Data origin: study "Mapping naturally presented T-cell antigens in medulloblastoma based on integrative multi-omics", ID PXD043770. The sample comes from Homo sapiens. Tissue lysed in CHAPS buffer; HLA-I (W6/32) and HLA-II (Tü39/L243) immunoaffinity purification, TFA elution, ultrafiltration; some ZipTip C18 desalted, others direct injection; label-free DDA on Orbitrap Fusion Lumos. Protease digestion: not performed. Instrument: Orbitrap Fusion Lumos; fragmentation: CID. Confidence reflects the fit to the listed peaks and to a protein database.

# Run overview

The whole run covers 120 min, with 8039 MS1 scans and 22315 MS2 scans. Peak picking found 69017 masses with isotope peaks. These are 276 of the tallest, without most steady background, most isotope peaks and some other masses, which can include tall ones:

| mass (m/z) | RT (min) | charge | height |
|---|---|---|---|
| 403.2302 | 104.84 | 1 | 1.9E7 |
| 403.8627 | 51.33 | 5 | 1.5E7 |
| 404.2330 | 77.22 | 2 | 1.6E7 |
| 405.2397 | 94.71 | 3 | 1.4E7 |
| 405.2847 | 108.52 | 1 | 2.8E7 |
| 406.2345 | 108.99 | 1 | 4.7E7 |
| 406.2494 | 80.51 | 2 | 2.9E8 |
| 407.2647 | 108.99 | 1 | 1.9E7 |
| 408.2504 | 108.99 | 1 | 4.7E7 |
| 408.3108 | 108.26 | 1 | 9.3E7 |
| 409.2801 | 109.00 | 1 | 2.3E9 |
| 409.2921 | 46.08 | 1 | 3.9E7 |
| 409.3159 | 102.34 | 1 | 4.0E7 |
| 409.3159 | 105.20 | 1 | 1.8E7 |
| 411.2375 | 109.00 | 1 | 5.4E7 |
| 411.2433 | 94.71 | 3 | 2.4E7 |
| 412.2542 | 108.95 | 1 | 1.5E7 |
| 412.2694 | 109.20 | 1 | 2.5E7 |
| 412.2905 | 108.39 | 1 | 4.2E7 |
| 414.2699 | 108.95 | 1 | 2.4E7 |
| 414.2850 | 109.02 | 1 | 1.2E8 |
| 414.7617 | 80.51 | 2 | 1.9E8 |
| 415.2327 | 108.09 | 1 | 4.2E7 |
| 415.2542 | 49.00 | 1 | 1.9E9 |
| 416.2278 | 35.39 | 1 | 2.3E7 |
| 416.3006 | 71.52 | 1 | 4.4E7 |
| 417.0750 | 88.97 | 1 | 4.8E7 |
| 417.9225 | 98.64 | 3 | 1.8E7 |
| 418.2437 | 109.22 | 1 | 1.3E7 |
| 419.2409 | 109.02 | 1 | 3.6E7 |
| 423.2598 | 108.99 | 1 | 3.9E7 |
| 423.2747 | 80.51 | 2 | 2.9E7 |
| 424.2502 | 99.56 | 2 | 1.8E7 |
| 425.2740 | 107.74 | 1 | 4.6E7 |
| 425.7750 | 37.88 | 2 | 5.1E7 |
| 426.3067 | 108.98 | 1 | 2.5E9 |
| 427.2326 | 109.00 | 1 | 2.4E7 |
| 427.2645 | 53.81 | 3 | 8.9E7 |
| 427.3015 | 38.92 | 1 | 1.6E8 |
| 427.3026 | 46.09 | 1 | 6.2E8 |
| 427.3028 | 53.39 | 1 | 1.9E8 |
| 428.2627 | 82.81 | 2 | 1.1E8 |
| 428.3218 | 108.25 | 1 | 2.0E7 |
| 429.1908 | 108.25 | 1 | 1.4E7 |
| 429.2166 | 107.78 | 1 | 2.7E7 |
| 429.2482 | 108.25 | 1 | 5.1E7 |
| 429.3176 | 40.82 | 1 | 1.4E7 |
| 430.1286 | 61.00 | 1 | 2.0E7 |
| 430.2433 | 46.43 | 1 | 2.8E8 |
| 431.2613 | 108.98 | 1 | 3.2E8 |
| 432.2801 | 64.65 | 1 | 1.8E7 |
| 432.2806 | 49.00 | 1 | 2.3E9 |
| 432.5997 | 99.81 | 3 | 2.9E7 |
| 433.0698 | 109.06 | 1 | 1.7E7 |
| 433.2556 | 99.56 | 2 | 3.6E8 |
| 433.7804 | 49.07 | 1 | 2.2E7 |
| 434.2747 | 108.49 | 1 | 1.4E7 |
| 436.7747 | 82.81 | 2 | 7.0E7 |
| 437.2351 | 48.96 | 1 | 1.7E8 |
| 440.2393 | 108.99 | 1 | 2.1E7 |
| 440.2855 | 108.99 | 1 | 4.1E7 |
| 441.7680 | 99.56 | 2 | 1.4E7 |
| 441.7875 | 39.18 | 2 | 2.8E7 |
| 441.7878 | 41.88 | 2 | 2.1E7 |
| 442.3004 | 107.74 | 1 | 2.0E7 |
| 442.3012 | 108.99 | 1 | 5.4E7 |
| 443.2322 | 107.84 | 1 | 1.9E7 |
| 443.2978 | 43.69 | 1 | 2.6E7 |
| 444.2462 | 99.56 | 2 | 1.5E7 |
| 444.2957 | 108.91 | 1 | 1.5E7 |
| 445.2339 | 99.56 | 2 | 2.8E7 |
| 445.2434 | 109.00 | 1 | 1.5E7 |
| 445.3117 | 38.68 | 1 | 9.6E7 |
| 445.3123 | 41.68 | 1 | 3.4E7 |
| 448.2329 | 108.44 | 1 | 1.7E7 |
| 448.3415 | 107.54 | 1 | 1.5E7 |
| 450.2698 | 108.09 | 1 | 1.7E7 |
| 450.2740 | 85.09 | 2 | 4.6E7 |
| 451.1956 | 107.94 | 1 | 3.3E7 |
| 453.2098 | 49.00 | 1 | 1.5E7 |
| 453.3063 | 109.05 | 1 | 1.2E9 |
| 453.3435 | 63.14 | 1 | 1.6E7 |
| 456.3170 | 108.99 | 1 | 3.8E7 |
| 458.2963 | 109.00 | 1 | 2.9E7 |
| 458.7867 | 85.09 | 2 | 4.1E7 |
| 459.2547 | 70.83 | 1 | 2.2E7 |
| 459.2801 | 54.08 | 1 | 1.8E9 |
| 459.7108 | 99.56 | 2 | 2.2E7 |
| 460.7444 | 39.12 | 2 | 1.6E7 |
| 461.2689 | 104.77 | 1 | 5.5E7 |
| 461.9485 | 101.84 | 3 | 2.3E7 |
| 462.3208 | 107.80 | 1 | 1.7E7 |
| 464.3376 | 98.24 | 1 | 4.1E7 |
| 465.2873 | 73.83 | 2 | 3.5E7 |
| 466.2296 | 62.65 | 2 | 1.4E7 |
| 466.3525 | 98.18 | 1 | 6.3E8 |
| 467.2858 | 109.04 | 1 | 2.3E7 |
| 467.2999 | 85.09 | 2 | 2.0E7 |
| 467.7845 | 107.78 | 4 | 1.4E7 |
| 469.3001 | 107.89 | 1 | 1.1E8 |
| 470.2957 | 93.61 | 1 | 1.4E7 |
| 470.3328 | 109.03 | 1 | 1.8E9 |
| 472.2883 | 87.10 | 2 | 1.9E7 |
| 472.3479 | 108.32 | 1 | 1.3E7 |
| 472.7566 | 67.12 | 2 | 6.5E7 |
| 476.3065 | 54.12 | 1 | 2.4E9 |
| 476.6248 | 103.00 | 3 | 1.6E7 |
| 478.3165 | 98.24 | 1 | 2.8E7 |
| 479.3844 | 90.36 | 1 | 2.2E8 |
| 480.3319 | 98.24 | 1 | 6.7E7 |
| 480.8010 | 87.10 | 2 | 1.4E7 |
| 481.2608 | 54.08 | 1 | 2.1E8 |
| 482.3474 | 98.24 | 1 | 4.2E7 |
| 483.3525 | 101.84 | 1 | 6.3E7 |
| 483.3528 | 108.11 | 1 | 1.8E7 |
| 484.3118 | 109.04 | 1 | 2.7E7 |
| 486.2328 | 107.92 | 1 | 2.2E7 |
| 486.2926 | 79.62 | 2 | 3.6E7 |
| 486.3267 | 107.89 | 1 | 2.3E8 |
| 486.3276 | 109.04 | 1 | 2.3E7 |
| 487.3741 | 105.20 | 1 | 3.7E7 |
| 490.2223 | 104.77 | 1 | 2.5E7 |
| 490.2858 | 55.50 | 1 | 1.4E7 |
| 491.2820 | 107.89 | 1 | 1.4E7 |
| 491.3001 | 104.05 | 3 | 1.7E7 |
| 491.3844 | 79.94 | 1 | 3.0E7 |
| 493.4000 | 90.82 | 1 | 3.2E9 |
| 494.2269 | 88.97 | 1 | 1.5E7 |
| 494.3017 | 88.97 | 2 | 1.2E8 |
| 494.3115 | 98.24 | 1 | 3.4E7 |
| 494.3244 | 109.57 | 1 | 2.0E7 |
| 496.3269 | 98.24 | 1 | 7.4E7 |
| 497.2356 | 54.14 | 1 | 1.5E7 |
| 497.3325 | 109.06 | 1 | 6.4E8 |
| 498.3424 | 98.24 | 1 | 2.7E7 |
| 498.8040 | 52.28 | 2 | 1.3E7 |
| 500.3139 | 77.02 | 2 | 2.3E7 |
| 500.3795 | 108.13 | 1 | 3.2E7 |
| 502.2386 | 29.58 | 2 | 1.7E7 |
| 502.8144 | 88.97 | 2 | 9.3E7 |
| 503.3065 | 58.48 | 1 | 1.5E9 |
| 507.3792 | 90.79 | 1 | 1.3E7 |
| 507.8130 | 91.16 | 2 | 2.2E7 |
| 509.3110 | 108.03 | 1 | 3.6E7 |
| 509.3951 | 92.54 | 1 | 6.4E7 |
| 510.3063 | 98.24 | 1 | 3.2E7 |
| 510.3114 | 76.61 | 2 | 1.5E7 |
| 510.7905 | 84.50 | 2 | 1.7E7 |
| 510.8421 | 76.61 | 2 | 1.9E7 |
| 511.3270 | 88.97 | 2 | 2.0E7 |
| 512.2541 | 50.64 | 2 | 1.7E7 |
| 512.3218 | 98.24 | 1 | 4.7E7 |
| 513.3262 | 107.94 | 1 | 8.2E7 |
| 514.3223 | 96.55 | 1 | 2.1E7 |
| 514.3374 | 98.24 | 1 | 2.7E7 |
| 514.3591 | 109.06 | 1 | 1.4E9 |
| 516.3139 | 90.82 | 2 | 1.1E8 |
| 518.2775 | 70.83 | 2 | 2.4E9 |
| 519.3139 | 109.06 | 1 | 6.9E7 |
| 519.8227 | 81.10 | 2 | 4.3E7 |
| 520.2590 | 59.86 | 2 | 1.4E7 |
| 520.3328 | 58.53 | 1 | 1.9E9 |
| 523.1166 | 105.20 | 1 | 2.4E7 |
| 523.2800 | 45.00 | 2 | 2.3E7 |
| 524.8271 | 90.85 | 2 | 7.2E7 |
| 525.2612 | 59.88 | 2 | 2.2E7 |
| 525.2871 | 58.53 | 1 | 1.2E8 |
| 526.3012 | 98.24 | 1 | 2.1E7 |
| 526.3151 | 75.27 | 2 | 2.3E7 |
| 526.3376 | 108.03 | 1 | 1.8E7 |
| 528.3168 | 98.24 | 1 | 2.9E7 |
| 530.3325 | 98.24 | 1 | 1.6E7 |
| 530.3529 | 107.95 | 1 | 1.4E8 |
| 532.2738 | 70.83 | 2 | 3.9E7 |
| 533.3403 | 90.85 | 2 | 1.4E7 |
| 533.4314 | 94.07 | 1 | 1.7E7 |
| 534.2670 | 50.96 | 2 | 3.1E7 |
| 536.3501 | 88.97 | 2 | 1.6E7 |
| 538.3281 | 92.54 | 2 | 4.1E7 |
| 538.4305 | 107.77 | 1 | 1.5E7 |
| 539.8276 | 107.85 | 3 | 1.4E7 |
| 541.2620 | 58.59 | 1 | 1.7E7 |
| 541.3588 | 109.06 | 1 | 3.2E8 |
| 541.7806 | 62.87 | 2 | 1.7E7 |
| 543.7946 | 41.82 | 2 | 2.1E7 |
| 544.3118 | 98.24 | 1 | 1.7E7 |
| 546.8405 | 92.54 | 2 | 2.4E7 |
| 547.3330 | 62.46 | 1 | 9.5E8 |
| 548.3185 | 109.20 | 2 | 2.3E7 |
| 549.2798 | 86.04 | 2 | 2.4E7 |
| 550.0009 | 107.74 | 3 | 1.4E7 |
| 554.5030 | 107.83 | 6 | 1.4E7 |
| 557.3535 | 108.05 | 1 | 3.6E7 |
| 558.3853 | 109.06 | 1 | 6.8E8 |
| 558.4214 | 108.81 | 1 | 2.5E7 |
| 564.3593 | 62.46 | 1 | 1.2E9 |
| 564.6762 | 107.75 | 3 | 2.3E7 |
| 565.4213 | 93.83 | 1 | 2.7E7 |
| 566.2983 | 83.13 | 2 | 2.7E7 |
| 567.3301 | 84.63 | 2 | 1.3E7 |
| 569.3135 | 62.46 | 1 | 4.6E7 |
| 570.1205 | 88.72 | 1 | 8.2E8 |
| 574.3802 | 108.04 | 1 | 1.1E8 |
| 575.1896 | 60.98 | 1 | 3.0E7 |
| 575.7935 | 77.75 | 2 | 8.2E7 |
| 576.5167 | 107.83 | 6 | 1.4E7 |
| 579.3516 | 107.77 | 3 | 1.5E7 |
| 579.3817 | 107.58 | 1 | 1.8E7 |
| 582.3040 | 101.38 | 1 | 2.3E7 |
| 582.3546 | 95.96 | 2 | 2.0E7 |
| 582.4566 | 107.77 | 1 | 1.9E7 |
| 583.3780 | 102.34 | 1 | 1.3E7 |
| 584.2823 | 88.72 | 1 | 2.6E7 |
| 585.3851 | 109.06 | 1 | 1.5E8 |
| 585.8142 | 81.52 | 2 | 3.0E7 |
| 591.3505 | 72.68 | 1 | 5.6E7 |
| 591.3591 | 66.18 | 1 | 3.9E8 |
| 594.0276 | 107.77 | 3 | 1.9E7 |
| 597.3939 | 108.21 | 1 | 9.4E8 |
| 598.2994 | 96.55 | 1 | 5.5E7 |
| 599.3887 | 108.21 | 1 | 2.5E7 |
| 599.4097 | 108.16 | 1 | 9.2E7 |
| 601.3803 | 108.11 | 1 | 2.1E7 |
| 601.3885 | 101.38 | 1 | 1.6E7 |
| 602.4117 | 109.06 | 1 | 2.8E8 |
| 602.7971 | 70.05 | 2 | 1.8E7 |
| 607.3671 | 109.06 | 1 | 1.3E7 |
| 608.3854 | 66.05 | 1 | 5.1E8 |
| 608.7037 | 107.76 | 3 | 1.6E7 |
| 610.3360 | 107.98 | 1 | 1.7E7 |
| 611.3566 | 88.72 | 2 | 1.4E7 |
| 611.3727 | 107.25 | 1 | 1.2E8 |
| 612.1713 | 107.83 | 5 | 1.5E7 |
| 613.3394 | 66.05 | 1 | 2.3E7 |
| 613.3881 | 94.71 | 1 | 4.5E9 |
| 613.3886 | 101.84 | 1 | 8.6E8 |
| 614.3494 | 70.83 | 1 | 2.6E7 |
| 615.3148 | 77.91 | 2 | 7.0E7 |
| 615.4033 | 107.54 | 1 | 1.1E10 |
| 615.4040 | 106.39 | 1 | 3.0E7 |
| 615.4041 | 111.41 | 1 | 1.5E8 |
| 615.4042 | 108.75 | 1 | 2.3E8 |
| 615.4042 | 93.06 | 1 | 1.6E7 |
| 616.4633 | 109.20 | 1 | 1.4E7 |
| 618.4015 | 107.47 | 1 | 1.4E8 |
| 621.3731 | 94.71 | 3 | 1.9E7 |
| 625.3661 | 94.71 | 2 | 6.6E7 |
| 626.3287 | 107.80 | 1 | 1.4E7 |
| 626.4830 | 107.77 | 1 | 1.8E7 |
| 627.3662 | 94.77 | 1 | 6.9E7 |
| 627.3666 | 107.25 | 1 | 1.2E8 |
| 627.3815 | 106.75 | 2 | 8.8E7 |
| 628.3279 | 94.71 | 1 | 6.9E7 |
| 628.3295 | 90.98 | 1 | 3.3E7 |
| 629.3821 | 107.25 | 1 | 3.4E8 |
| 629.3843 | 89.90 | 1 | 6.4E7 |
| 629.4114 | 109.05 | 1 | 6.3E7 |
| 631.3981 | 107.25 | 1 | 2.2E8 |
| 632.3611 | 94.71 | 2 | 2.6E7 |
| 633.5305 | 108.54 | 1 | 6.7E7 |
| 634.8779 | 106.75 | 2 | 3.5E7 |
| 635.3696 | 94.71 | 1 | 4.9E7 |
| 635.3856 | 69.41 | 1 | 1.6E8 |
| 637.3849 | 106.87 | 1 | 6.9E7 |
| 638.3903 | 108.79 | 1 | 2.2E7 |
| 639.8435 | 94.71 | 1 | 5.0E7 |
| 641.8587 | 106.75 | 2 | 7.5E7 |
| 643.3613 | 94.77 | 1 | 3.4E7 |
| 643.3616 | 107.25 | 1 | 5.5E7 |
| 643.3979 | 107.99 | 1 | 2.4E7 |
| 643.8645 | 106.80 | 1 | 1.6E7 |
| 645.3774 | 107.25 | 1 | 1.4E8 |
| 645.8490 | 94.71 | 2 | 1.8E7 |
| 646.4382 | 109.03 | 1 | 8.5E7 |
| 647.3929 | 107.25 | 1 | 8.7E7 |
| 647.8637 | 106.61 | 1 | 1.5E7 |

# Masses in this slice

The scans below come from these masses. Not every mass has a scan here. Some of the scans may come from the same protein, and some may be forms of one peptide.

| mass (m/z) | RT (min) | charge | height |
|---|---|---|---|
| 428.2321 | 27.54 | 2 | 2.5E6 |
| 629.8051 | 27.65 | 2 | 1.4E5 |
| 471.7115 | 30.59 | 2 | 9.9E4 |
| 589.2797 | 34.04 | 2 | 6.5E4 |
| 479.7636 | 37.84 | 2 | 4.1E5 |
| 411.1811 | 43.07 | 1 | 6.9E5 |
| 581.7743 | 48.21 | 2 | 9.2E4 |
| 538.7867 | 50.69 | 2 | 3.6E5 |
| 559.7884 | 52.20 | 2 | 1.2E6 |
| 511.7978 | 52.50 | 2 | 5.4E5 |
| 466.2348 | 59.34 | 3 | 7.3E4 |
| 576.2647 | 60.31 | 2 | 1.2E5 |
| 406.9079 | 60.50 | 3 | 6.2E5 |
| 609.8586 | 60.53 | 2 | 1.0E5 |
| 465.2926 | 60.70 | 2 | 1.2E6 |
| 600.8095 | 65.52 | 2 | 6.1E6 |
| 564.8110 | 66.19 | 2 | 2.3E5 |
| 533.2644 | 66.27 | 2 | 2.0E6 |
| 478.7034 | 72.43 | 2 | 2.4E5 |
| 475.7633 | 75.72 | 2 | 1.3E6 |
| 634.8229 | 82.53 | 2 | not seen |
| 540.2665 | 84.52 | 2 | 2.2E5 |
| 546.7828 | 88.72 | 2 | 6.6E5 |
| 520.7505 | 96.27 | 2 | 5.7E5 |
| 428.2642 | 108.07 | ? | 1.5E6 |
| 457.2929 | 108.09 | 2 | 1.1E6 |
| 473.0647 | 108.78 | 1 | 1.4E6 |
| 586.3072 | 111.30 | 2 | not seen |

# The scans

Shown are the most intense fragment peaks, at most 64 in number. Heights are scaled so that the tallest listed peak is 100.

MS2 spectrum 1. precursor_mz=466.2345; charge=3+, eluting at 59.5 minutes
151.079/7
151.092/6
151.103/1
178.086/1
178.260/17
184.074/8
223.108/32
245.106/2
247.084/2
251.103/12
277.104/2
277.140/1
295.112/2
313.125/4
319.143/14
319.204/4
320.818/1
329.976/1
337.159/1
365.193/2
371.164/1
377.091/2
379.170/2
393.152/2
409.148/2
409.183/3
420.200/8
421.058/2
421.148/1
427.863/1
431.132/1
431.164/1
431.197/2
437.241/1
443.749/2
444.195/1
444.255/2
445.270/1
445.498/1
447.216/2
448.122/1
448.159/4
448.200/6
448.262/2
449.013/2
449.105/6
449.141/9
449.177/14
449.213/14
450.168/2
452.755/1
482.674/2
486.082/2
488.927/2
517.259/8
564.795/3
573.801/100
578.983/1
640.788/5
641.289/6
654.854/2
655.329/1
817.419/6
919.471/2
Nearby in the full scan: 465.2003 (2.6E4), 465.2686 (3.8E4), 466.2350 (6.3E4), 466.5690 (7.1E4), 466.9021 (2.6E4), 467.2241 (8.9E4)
Peak assignments: a2 (223.108) | b2 (251.103) | y8^2+ (517.259) | y9-18^2+ (564.795) | y9^2+ (573.801) | y10^2+ (655.329) | y7 (919.471)
First choice: SYINPDHLKYF
Probability correct: 0.90
Source protein: E3 ubiquitin-protein ligase Itchy homolog (ITCH, Q96J02)

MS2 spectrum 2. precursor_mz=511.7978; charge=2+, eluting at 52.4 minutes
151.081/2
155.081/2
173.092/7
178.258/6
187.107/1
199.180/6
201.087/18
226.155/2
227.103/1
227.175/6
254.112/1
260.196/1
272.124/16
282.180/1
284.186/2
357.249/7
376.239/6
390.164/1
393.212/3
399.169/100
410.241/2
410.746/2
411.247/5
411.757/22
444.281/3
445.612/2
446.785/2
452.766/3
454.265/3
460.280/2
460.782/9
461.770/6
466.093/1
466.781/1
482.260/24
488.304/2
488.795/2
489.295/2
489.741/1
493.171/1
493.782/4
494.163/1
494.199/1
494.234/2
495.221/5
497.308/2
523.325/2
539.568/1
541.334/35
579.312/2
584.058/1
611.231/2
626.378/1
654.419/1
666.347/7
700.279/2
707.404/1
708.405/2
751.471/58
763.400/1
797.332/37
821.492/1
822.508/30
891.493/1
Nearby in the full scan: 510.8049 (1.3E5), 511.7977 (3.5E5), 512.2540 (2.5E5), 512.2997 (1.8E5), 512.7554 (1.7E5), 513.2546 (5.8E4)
Peak assignments: a2 (173.092) | b2 (201.087) | int. PK (226.155) | b3-18 (254.112) | y2 (260.196) | b3 (272.124) | int. APL (282.180) | y3 (357.249) | y7^2+ (376.239) | int. PSPK (410.241) | y8^2+ (411.757) | y4 (444.281) | a5 (454.265) | b5 (482.260) | y5-18 (523.325) | y5 (541.334) | b6 (579.312) | y6 (654.419) | b7 (666.347) | y7 (751.471) | b8 (763.400) | y8 (822.508) | b9 (891.493)
First choice: AEAPLPSPKL
Probability correct: 0.99
Source protein: Neuroblast differentiation-associated protein AHNAK (AHNAK, Q09666)

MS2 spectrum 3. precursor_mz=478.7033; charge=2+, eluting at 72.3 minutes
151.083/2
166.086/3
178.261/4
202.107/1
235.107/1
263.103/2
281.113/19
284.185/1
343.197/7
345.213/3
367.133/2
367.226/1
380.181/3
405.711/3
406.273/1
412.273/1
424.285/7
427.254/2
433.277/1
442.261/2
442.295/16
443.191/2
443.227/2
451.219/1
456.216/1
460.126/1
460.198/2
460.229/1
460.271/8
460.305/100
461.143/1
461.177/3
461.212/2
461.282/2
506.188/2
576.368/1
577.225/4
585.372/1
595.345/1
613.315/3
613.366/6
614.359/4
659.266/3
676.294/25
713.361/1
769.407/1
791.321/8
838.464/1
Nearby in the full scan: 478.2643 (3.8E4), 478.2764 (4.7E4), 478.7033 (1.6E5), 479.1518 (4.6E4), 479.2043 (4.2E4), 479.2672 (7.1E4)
Peak assignments: y1 (166.086) | y2-18 (263.103) | y2 (281.113) | y3 (380.181) | y4 (451.219) | b4 (506.188) | b5 (577.225) | b6-17 (659.266) | b6 (676.294) | b7 (791.321)
First choice: DEFNAVDF
Probability correct: 0.99
Source protein: Thrombospondin-1 (THBS1, P07996)

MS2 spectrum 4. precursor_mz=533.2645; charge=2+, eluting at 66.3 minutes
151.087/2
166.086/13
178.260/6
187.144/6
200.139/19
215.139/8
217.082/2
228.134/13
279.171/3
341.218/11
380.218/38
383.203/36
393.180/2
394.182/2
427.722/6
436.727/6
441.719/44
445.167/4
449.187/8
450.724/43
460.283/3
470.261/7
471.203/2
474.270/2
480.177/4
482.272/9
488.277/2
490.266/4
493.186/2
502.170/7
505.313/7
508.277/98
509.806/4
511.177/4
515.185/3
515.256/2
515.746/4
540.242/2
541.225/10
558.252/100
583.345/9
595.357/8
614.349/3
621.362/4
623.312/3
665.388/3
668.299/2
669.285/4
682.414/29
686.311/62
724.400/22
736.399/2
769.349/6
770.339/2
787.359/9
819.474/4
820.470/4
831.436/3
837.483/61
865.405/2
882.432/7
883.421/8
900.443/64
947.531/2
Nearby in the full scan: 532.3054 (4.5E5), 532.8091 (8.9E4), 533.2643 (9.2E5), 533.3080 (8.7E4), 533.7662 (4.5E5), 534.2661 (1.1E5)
Peak assignments: y1 (166.086) | int. TI-28 (187.144) | int. NI-28 (200.139) | int. TI (215.139) | b2 (217.082) | int. NI (228.134) | y2 (279.171) | y3 (380.218) | b4 (445.167) | y4-18 (490.266) | y4 (508.277) | b5-18 (540.242) | b5-17 (541.225) | b5 (558.252) | y5 (621.362) | b6-18 (668.299) | b6-17 (669.285) | b6 (686.311) | b7-18 (769.349) | b7-17 (770.339) | b7 (787.359) | y7-18 (831.436) | b8-18 (882.432) | b8-17 (883.421) | b8 (900.443)
First choice: SENNIQTIF
Probability correct: 0.99
Source protein: Integrin beta-1 (ITGB1, P05556)

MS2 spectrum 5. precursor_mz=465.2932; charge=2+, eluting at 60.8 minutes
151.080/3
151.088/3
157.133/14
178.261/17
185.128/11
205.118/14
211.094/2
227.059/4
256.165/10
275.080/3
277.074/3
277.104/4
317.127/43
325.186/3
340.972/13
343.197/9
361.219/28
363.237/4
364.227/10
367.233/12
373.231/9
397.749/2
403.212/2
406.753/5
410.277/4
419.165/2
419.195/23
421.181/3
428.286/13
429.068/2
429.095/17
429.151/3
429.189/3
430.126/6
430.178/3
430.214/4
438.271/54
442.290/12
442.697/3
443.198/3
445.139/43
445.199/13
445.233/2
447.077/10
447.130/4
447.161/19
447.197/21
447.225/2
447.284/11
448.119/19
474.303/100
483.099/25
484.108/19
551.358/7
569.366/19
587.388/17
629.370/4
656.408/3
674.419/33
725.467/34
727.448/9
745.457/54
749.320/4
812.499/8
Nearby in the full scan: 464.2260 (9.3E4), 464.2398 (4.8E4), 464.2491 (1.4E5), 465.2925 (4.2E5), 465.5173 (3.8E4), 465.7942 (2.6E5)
Peak assignments: a2 (157.133) | b2 (185.128) | y2 (205.118) | b3 (256.165) | b4-18 (325.186) | b4 (343.197) | y3 (361.219) | b7^2+ (363.237) | y7-18^2+ (364.227) | y7^2+ (373.231) | b8-18^2+ (397.749) | b8^2+ (406.753) | b5-18 (438.271) | y4 (474.303) | b6-18 (551.358) | b6 (569.366) | y5 (587.388) | y6-18 (656.408) | y6 (674.419) | b7 (725.467) | y7-18 (727.448) | y7 (745.457) | b8 (812.499)
First choice: ALASLIRSV
Probability correct: 0.99
Source protein: Carboxypeptidase Q (CPQ, Q9Y646)

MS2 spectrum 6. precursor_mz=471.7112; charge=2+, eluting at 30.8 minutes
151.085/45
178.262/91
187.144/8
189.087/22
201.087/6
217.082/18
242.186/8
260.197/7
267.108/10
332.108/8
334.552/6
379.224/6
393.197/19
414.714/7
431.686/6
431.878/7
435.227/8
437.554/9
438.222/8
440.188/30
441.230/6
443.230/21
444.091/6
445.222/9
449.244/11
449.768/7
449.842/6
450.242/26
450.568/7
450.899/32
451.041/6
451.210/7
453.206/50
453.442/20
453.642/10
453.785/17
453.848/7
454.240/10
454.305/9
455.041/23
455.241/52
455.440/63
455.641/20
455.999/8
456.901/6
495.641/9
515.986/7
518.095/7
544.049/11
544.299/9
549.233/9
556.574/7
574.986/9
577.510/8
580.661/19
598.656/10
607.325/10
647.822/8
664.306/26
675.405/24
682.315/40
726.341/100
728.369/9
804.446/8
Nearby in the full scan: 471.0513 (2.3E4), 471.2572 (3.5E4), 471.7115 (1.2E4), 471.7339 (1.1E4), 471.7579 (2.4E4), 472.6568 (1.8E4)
Peak assignments: none made
First choice: unassigned

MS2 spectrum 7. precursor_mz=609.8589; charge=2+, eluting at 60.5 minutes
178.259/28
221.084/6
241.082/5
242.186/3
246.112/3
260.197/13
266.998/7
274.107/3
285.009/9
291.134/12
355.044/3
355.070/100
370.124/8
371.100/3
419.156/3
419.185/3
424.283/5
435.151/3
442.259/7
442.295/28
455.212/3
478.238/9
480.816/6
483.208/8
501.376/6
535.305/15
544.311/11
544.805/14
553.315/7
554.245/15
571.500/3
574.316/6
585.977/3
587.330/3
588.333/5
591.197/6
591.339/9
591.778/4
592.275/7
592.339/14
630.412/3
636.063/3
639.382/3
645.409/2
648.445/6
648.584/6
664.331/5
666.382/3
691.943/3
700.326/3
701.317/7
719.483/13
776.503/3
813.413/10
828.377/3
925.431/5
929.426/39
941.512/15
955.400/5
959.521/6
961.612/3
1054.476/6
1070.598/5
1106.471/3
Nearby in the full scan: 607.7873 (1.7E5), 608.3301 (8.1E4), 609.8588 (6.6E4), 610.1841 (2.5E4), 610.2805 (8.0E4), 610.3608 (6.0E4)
Peak assignments: b2-17 (241.082) | y2-18 (242.186) | y2 (260.197) | b3-17 (370.124) | b4-17 (483.208) | y4 (501.376) | b9-18^2+ (535.305) | b9^2+ (544.311) | b5-17 (554.245) | y5 (648.445) | b6-18 (700.326) | b6-17 (701.317) | y6 (719.483) | b7-18 (813.413) | b8-18 (941.512) | b8 (959.521) | y8 (961.612) | b9-17 (1070.598)
First choice: QEEIAFLKKL
Probability correct: 0.99
Source protein: Vimentin (VIM, P08670)

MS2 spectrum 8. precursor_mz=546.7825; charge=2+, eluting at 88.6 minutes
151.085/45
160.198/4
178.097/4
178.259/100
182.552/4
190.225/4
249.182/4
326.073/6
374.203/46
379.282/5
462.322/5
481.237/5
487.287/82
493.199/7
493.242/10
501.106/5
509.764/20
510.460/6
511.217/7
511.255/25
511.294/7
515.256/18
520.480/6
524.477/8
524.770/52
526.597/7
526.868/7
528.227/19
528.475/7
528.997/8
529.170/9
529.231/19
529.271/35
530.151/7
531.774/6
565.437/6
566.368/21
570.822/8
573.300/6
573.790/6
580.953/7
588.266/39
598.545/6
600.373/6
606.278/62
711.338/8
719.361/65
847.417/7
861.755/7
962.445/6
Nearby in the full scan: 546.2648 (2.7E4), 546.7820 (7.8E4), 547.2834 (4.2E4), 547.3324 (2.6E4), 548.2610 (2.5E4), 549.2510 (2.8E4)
Peak assignments: y3 (374.203) | y4 (487.287) | b5-18 (588.266) | y5 (600.373) | b5 (606.278) | b6 (719.361) | b7 (847.417)
First choice: DEFTIIQNL
Probability correct: 0.99
Source protein: Complement C1r subcomponent (C1R, P00736)

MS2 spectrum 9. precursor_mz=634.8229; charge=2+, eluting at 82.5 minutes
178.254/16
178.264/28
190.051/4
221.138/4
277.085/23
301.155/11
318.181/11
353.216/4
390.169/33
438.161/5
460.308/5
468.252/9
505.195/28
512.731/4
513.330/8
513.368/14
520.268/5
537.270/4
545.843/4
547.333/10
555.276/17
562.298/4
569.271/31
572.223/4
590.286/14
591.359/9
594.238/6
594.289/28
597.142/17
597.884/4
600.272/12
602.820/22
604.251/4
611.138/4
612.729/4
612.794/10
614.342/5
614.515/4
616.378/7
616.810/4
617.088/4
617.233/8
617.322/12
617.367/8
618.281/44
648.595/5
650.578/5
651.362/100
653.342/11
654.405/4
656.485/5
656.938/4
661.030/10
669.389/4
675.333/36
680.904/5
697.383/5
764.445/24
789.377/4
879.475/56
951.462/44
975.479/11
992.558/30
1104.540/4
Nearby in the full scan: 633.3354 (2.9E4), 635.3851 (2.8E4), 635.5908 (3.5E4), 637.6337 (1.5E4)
Peak assignments: b2 (277.085) | y2 (318.181) | b3 (390.169) | b4 (505.195) | int. PHVW (520.268) | b9^2+ (569.271) | a5 (590.286) | b5-18 (600.272) | precursor-64^2+ (602.820) | b5 (618.281) | y5 (651.362) | y6 (764.445) | y7 (879.475) | b8 (951.462) | y8 (992.558)
First choice: M[+15.9949]EIDIPHVWL
Probability correct: 0.99
Source protein: Eukaryotic translation initiation factor 4 gamma 1 (EIF4G1, Q04637)

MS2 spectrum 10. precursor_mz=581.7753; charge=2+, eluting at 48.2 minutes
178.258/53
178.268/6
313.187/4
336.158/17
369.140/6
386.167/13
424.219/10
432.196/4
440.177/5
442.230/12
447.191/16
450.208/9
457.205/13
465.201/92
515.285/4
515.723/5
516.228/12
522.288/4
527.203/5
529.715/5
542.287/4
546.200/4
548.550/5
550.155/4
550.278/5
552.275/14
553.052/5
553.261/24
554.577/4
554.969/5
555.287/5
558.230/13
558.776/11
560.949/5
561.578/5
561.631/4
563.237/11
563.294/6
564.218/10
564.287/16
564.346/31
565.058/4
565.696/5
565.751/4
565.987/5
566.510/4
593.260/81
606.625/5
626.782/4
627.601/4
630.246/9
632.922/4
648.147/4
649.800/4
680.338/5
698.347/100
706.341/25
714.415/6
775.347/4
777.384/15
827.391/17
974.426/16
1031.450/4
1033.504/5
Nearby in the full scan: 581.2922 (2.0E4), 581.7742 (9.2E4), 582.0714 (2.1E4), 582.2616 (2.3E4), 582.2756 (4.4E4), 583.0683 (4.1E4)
Peak assignments: int. QAL (313.187) | y3 (336.158) | b3-17 (369.140) | b3 (386.167) | b4-17 (440.177) | int. EQAL (442.230) | y4-18 (447.191) | b4 (457.205) | y4 (465.201) | b5-18 (552.275) | b5-17 (553.261) | y5 (593.260) | b6-18 (680.338) | b6 (698.347) | y6 (706.341) | y7 (777.384) | b7 (827.391) | b8 (974.426) | b9 (1031.450)
First choice: QEQALQEM[+15.9949]GL
Probability correct: 0.99
Source protein: RUN and FYVE domain-containing protein 1 (RUFY1, Q96T51)

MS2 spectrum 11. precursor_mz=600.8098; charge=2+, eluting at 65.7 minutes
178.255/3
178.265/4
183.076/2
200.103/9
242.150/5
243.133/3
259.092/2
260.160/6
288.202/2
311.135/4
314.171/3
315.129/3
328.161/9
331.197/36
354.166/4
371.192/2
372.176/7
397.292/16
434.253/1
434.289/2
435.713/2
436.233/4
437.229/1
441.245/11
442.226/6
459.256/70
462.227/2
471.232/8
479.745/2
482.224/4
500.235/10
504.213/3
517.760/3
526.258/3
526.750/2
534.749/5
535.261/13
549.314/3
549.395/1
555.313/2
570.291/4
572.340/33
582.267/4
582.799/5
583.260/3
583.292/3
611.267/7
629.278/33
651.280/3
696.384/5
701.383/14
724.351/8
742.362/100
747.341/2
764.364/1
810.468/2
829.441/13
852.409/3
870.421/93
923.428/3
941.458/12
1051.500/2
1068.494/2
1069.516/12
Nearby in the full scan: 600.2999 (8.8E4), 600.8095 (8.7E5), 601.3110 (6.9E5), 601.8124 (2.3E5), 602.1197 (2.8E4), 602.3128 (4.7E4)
Peak assignments: int. QA (200.103) | y2-18 (242.150) | y2-17 (243.133) | b2 (259.092) | y2 (260.160) | y3-17 (314.171) | int. QAQ (328.161) | y3 (331.197) | b3-18 (354.166) | int. EIQ (371.192) | b3 (372.176) | y4-18 (441.245) | y4-17 (442.226) | y4 (459.256) | b4-18 (482.224) | b4 (500.235) | y5-17 (555.313) | y5 (572.340) | b5-18 (611.267) | b5 (629.278) | y6 (701.383) | b6-18 (724.351) | b6 (742.362) | y7 (829.441) | b7-18 (852.409) | b7 (870.421) | b8 (941.458) | b9-18 (1051.500) | b9 (1069.516)
First choice: EEIQELQAQI
Probability correct: 0.99
Source protein: Vimentin (VIM, P08670)
Likely co-fragmented peptide: M[+15.9949]ENLFINRF, charge 2, m/z 600.30; its peaks: y3 (436.233) | b4 (504.213) | y4 (549.314) | b5 (651.280) | y5 (696.384) | b6 (764.364)

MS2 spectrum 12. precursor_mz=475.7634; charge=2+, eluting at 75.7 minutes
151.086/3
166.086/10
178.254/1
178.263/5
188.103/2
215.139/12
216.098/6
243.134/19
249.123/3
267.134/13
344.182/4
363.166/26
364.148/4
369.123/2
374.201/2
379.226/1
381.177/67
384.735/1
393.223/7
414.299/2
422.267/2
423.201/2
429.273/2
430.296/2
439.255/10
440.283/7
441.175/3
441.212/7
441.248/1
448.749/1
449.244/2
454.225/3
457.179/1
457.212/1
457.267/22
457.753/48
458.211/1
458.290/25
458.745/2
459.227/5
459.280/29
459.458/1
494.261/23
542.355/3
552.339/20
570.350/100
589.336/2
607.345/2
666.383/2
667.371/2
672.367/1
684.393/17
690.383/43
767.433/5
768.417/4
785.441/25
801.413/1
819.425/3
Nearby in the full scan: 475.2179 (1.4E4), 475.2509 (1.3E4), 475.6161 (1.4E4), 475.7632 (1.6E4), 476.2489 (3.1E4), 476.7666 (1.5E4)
Peak assignments: y1 (166.086) | int. NT-28 (188.103) | a2 (215.139) | int. NT (216.098) | b2 (243.134) | y2-18 (249.123) | y2 (267.134) | b3 (344.182) | y3-18 (363.166) | y3-17 (364.148) | y3 (381.177) | a4 (429.273) | b4-18 (439.255) | b4 (457.267) | y4 (494.261) | a5 (542.355) | b5-18 (552.339) | b5 (570.350) | y5-18 (589.336) | y5 (607.345) | b6-18 (666.383) | b6-17 (667.371) | b6 (684.393) | y6-18 (690.383) | b7-18 (767.433) | b7-17 (768.417) | b7 (785.441) | y7-18 (819.425)
First choice: IETIINTF
Probability correct: 0.99
Source protein: Protein S100-A9 (S100A9, P06702)

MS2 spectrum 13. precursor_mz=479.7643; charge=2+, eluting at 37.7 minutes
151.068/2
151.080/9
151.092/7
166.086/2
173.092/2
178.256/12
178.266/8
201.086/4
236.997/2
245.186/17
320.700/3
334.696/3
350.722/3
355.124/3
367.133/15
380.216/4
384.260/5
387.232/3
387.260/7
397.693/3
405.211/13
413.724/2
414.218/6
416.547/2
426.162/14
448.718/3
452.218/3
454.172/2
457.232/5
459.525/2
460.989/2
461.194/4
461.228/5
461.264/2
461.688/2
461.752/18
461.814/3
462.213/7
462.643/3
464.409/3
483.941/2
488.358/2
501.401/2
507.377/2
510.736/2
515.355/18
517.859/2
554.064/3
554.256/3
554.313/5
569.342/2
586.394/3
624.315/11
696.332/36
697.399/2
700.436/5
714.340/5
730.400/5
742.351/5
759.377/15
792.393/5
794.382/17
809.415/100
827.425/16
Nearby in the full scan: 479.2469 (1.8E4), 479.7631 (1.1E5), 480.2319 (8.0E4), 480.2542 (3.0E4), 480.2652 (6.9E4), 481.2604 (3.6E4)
Peak assignments: y2 (245.186) | y7^2+ (350.722) | b3-18 (355.124) | int. KAAL (384.260) | y4 (387.260) | b8-18^2+ (405.211) | b8^2+ (414.218) | b4-18 (426.162) | y5 (515.355) | b5-18 (554.256) | y6 (586.394) | b7-18 (696.332) | y7 (700.436) | b7 (714.340) | b8-18 (809.415) | b8 (827.425)
First choice: EENAKAALL
Probability correct: 0.99
Source protein: Paraneoplastic antigen Ma1 (PNMA1, Q8ND90)

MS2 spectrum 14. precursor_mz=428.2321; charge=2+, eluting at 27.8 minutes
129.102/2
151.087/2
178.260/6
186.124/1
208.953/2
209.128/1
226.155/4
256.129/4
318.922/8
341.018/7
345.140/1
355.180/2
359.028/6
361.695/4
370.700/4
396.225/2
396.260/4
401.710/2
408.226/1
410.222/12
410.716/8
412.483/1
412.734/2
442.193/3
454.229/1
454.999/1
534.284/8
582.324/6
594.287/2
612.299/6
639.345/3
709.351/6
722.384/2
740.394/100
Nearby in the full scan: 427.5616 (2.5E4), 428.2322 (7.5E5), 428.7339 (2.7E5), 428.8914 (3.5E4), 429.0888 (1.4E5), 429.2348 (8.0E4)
Peak assignments: b2-17 (209.128) | b2 (226.155) | y3-18 (256.129) | int. GEGT (345.140) | b8-18^2+ (361.695) | b8^2+ (370.700) | b4 (396.260) | y5-18 (442.193) | int. PGLGE (454.229) | b6 (582.324) | y7-18 (612.299) | b7 (639.345) | y8-18 (709.351) | b8-18 (722.384) | b8 (740.394)
First choice: KPGLGEGTP
Probability correct: 0.98
Source protein: Protein S100-A9 (S100A9, P06702)

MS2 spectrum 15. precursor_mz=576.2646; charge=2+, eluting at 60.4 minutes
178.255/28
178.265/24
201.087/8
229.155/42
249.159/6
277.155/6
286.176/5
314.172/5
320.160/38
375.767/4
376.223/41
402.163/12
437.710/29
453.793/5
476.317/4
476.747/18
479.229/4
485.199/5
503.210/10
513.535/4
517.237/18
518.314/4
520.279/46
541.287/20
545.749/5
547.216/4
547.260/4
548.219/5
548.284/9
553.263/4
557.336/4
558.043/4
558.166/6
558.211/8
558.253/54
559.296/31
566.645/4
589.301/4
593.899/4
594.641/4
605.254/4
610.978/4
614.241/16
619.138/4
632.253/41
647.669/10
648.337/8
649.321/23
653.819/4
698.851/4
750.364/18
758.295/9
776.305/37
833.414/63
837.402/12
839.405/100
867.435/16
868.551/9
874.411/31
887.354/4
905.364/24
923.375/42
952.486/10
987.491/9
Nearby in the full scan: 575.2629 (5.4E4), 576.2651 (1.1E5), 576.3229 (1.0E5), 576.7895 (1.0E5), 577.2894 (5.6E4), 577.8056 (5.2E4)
Peak assignments: y2 (229.155) | y3 (376.223) | b4 (402.163) | b5-18 (485.199) | b5 (503.210) | y5 (520.279) | b6-18 (614.241) | b6 (632.253) | y6 (649.321) | y7 (750.364) | b8-18 (758.295) | b8 (776.305) | y8 (837.402) | b9-18 (905.364) | b9 (923.375)
First choice: GEQSTEGSFPL
Probability correct: 0.99
Source protein: Latent-transforming growth factor beta-binding protein 1 (LTBP1, Q14766)

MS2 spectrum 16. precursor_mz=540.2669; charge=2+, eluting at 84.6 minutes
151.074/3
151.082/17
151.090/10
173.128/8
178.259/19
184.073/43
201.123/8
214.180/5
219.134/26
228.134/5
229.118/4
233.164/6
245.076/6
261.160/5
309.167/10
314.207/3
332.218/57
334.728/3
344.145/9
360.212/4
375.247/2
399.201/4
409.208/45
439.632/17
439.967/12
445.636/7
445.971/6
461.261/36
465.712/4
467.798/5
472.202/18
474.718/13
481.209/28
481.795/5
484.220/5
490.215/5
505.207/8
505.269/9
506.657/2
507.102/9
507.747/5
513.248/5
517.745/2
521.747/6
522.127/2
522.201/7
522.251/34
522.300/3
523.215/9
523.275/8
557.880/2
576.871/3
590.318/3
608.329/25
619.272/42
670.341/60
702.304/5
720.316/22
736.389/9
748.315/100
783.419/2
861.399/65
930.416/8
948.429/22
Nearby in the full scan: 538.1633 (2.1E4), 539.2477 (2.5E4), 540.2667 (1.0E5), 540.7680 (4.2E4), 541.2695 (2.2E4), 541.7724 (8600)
Peak assignments: y2-18 (201.123) | y2 (219.134) | int. VQ (228.134) | int. EV (229.118) | b2 (245.076) | y3-18 (314.207) | y3 (332.218) | b3 (344.145) | y4 (461.261) | b4 (472.202) | y5-18 (590.318) | y5 (608.329) | b5 (619.272) | a6 (720.316) | y6 (736.389) | b6 (748.315) | b7 (861.399) | b8-18 (930.416) | b8 (948.429)
First choice: DEVQFEISI
Probability correct: 0.99
Source protein: Integrin beta-1 (ITGB1, P05556)

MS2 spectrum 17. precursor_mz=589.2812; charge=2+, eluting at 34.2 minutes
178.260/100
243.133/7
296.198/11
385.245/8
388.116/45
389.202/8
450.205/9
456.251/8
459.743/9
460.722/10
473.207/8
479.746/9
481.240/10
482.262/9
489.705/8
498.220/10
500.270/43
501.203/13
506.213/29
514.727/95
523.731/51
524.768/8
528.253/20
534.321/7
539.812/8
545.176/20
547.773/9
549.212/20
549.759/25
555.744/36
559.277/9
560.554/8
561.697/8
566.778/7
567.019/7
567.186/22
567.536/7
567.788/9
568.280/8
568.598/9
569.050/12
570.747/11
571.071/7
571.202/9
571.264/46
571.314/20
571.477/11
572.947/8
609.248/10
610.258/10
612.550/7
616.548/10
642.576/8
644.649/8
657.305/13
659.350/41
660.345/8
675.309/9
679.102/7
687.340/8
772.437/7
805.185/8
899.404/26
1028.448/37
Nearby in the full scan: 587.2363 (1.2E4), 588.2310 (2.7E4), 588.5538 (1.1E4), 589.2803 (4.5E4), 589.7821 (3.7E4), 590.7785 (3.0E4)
Peak assignments: y2-18 (243.133) | b3-18 (388.116) | y3 (389.202) | b7-18^2+ (450.205) | b4-18 (501.203) | b8-18^2+ (514.727) | b8^2+ (523.731) | y8^2+ (524.768) | int. RNQE (528.253) | b5-18 (657.305) | y5 (659.350) | b5 (675.309) | y6 (772.437) | b7-18 (899.404) | b8-18 (1028.448)
First choice: EEM[+15.9949]IRNQEL
Probability correct: 0.99
Source protein: STAM-binding protein (STAMBP, O95630)

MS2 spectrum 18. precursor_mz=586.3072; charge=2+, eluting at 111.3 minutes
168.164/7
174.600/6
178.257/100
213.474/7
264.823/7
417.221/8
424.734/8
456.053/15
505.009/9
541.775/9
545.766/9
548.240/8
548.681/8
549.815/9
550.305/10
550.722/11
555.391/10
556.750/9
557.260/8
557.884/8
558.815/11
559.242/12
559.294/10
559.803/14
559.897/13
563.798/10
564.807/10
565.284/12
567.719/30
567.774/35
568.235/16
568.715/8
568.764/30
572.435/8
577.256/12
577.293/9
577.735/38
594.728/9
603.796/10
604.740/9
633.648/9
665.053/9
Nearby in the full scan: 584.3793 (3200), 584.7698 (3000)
Peak assignments: none made
First choice: unidentified

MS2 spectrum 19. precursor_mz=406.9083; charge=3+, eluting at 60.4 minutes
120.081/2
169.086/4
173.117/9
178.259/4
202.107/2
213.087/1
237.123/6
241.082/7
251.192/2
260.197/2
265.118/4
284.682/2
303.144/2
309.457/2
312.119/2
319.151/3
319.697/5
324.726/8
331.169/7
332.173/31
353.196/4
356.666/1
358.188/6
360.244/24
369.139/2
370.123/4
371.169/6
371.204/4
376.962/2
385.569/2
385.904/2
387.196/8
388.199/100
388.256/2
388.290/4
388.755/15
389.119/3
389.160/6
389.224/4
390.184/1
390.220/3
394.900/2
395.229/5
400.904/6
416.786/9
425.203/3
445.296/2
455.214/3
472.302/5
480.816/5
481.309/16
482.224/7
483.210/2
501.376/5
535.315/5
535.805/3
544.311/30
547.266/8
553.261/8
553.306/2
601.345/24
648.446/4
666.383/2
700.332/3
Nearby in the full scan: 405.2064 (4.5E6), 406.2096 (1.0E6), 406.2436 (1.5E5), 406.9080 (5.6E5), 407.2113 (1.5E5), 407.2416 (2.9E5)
The same neutral mass as scan 7, in a different charge state and at about the same time. The peaks in common include that scan's b9^2+, y2, y4 and y5.
Peak assignments: Imm-F (120.081) | b2-17 (241.082) | y4^2+ (251.192) | y2 (260.197) | y5^2+ (324.726) | y6^2+ (360.244) | b3-18 (369.139) | b3-17 (370.123) | y3 (388.290) | precursor-18^3+ (400.904) | y7^2+ (416.786) | y8-18^2+ (472.302) | y8^2+ (481.309) | b4-18 (482.224) | b4-17 (483.210) | y4 (501.376) | b9^2+ (544.311) | b5-18 (553.261) | y5 (648.446) | b6-18 (700.332)
First choice: QEEIAFLKKL
Probability correct: 0.99
Source protein: Vimentin (VIM, P08670)

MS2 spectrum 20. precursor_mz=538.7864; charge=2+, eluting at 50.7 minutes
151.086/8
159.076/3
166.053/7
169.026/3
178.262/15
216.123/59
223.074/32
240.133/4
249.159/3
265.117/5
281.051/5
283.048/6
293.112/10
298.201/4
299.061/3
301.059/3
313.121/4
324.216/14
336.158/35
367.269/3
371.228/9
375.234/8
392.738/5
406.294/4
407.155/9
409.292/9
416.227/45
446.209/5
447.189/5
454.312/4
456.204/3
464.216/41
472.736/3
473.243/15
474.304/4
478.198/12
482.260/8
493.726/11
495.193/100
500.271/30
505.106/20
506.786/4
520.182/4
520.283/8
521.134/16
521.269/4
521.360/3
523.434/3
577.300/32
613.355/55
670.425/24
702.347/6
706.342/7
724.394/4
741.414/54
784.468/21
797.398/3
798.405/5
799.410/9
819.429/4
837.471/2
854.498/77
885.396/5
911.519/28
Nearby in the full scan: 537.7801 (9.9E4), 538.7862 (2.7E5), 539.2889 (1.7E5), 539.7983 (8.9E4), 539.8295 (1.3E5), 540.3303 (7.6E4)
Peak assignments: y2-64 (159.076) | y1 (166.053) | y2 (223.074) | b2-18 (240.133) | y3 (336.158) | b3 (371.228) | y4-18 (446.209) | y4-17 (447.189) | y4 (464.216) | b4-18 (482.260) | b4 (500.271) | precursor-64^2+ (506.786) | y5 (577.300) | b5 (613.355) | y6 (706.342) | b6-17 (724.394) | b6 (741.414) | y7 (819.429) | b7-17 (837.471) | b7 (854.498) | b8 (911.519)
First choice: KELELQIGM[+15.9949]
Probability correct: 0.99
Source protein: RUN and FYVE domain-containing protein 1 (RUFY1, Q96T51)

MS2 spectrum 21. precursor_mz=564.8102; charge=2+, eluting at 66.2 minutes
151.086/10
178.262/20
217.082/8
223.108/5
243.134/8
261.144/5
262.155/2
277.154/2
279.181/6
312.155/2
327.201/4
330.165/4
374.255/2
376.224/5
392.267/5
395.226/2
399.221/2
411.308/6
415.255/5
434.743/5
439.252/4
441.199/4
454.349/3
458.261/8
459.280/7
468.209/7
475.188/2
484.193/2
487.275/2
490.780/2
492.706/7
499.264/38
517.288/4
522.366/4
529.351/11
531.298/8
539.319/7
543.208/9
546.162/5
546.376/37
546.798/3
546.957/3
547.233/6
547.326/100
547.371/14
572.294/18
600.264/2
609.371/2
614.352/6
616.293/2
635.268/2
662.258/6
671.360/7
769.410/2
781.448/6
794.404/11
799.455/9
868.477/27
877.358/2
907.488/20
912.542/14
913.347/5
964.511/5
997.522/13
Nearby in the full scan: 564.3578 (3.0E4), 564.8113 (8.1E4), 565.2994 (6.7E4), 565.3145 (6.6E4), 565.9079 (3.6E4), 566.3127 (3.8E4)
Peak assignments: b2 (217.082) | y2-18 (243.134) | y2 (261.144) | b3-18 (312.155) | b3 (330.165) | b8^2+ (434.743) | int. PDVE (441.199) | b4 (458.261) | b9^2+ (499.264) | b5-18 (539.319) | y5 (572.294) | y6 (671.360) | b7 (769.410) | y7-18 (781.448) | y7 (799.455) | b8 (868.477) | y8 (912.542) | b9 (997.522)
First choice: SEIKVPDVEL
Probability correct: 0.99
Source protein: Neuroblast differentiation-associated protein AHNAK (AHNAK, Q09666)

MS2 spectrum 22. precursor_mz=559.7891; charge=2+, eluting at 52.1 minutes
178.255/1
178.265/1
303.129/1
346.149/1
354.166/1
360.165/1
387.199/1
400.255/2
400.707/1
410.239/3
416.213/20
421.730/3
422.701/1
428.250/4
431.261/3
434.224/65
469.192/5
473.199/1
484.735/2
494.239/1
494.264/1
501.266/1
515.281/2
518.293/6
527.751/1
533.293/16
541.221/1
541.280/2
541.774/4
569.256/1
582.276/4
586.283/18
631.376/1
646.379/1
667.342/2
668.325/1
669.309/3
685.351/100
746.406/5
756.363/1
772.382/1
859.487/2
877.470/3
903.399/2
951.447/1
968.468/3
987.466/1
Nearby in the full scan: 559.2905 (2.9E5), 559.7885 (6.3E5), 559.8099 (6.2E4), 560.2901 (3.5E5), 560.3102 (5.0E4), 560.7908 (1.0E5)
Peak assignments: int. SNT (303.129) | y4-18 (416.213) | int. QIVS (428.250) | y4 (434.224) | b4 (473.199) | y5-18 (515.281) | y5 (533.293) | b5-17 (569.256) | b5 (586.283) | y6 (646.379) | b6-18 (667.342) | b6-17 (668.325) | b6 (685.351) | b7 (772.382) | b9 (987.466)
First choice: SEQQIVSNTL
Probability correct: 0.99
Source protein: Eukaryotic translation initiation factor 4 gamma 1 (EIF4G1, Q04637)
Likely co-fragmented peptide: EEIDLSGNKL, charge 2, m/z 559.29; its peaks: y4 (431.261) | y5 (518.293) | y6 (631.376) | y7 (746.406) | y8 (859.487)

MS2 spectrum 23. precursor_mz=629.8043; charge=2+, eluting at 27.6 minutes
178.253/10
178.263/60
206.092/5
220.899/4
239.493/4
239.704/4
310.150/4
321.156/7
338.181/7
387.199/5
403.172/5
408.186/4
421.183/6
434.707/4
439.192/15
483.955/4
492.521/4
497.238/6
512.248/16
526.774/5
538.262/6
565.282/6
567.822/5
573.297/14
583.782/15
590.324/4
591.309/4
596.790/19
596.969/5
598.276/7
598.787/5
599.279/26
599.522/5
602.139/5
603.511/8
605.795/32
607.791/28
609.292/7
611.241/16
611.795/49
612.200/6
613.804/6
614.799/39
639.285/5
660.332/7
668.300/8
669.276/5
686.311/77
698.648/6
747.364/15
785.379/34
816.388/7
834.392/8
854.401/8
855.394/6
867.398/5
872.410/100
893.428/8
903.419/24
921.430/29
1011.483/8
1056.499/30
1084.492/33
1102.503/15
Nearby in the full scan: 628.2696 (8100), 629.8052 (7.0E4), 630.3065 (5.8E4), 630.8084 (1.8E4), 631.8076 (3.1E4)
Peak assignments: y2-17 (321.156) | y2 (338.181) | b3 (387.199) | y3-17 (408.186) | y4 (512.248) | y10^2+ (565.282) | b5 (573.297) | y5 (599.279) | b6 (660.332) | y6-18 (668.300) | y6 (686.311) | b7 (747.364) | y7 (785.379) | b8-18 (816.388) | b8 (834.392) | y8-18 (854.401) | y8 (872.410) | a9 (893.428) | b9-18 (903.419) | b9 (921.430) | y9-17 (1011.483) | a10 (1056.499) | b10 (1084.492)
First choice: [+42.0106]-STRSVSSSSYR
Probability correct: 0.99
Source protein: Vimentin (VIM, P08670)

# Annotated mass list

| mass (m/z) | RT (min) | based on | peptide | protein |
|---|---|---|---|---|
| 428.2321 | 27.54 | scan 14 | KPGLGEGTP | S100A9 |
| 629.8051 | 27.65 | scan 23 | [+42.0106]-STRSVSSSSYR | VIM |
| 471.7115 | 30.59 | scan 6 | unknown | - |
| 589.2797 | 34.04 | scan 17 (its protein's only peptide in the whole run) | EEM[+15.9949]IRNQEL | STAMBP (rests on one peptide) |
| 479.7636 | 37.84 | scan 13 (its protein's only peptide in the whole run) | EENAKAALL | PNMA1 (rests on one peptide) |
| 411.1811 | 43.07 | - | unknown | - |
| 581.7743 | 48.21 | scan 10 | QEQALQEM[+15.9949]GL | RUFY1 |
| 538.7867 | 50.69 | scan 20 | KELELQIGM[+15.9949] | RUFY1 |
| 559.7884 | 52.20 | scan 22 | SEQQIVSNTL | EIF4G1 |
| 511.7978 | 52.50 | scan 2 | AEAPLPSPKL | AHNAK |
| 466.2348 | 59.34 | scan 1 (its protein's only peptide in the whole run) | SYINPDHLKYF | ITCH (rests on one peptide) |
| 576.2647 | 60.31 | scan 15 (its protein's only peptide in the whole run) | GEQSTEGSFPL | LTBP1 (rests on one peptide) |
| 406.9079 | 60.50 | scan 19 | QEEIAFLKKL | VIM |
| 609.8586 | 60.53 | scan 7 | QEEIAFLKKL | VIM |
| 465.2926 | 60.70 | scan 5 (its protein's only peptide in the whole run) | ALASLIRSV | CPQ (rests on one peptide) |
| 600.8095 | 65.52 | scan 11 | EEIQELQAQI | VIM |
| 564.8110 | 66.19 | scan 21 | SEIKVPDVEL | AHNAK |
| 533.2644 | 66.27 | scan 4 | SENNIQTIF | ITGB1 |
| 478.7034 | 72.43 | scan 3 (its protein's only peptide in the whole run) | DEFNAVDF | THBS1 (rests on one peptide) |
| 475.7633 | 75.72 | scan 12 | IETIINTF | S100A9 |
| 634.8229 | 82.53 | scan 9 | M[+15.9949]EIDIPHVWL | EIF4G1 |
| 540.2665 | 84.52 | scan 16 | DEVQFEISI | ITGB1 |
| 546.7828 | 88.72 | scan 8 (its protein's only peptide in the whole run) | DEFTIIQNL | C1R (rests on one peptide) |
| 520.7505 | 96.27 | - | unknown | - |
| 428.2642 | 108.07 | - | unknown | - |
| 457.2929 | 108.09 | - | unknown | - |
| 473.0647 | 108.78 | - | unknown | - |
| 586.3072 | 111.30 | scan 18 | unknown | - |

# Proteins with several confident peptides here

- Scans 2 and 21: 2 peptides of Neuroblast differentiation-associated protein AHNAK (AHNAK, Q09666). These scans cover residues 845-854 and 5104-5113 of its 5890 residues.
- Scans 4 and 16: 2 peptides of Integrin beta-1 (ITGB1, P05556). These scans cover residues 327-335 and 422-430 of its 798 residues.
- Scans 7, 11, 19 and 23: 3 peptides of Vimentin (VIM, P08670). These scans cover residues 2-12, 228-237 and 240-249 of its 466 residues.
- Scans 9 and 22: 2 peptides of Eukaryotic translation initiation factor 4 gamma 1 (EIF4G1, Q04637). These scans cover residues 1329-1338 and 1469-1478 of its 1599 residues.
- Scans 10 and 20: 2 peptides of RUN and FYVE domain-containing protein 1 (RUFY1, Q96T51). These scans cover residues 419-427 and 606-615 of its 708 residues.
- Scans 12 and 14: 2 peptides of Protein S100-A9 (S100A9, P06702). These scans cover residues 12-19 and 106-114 of its 114 residues.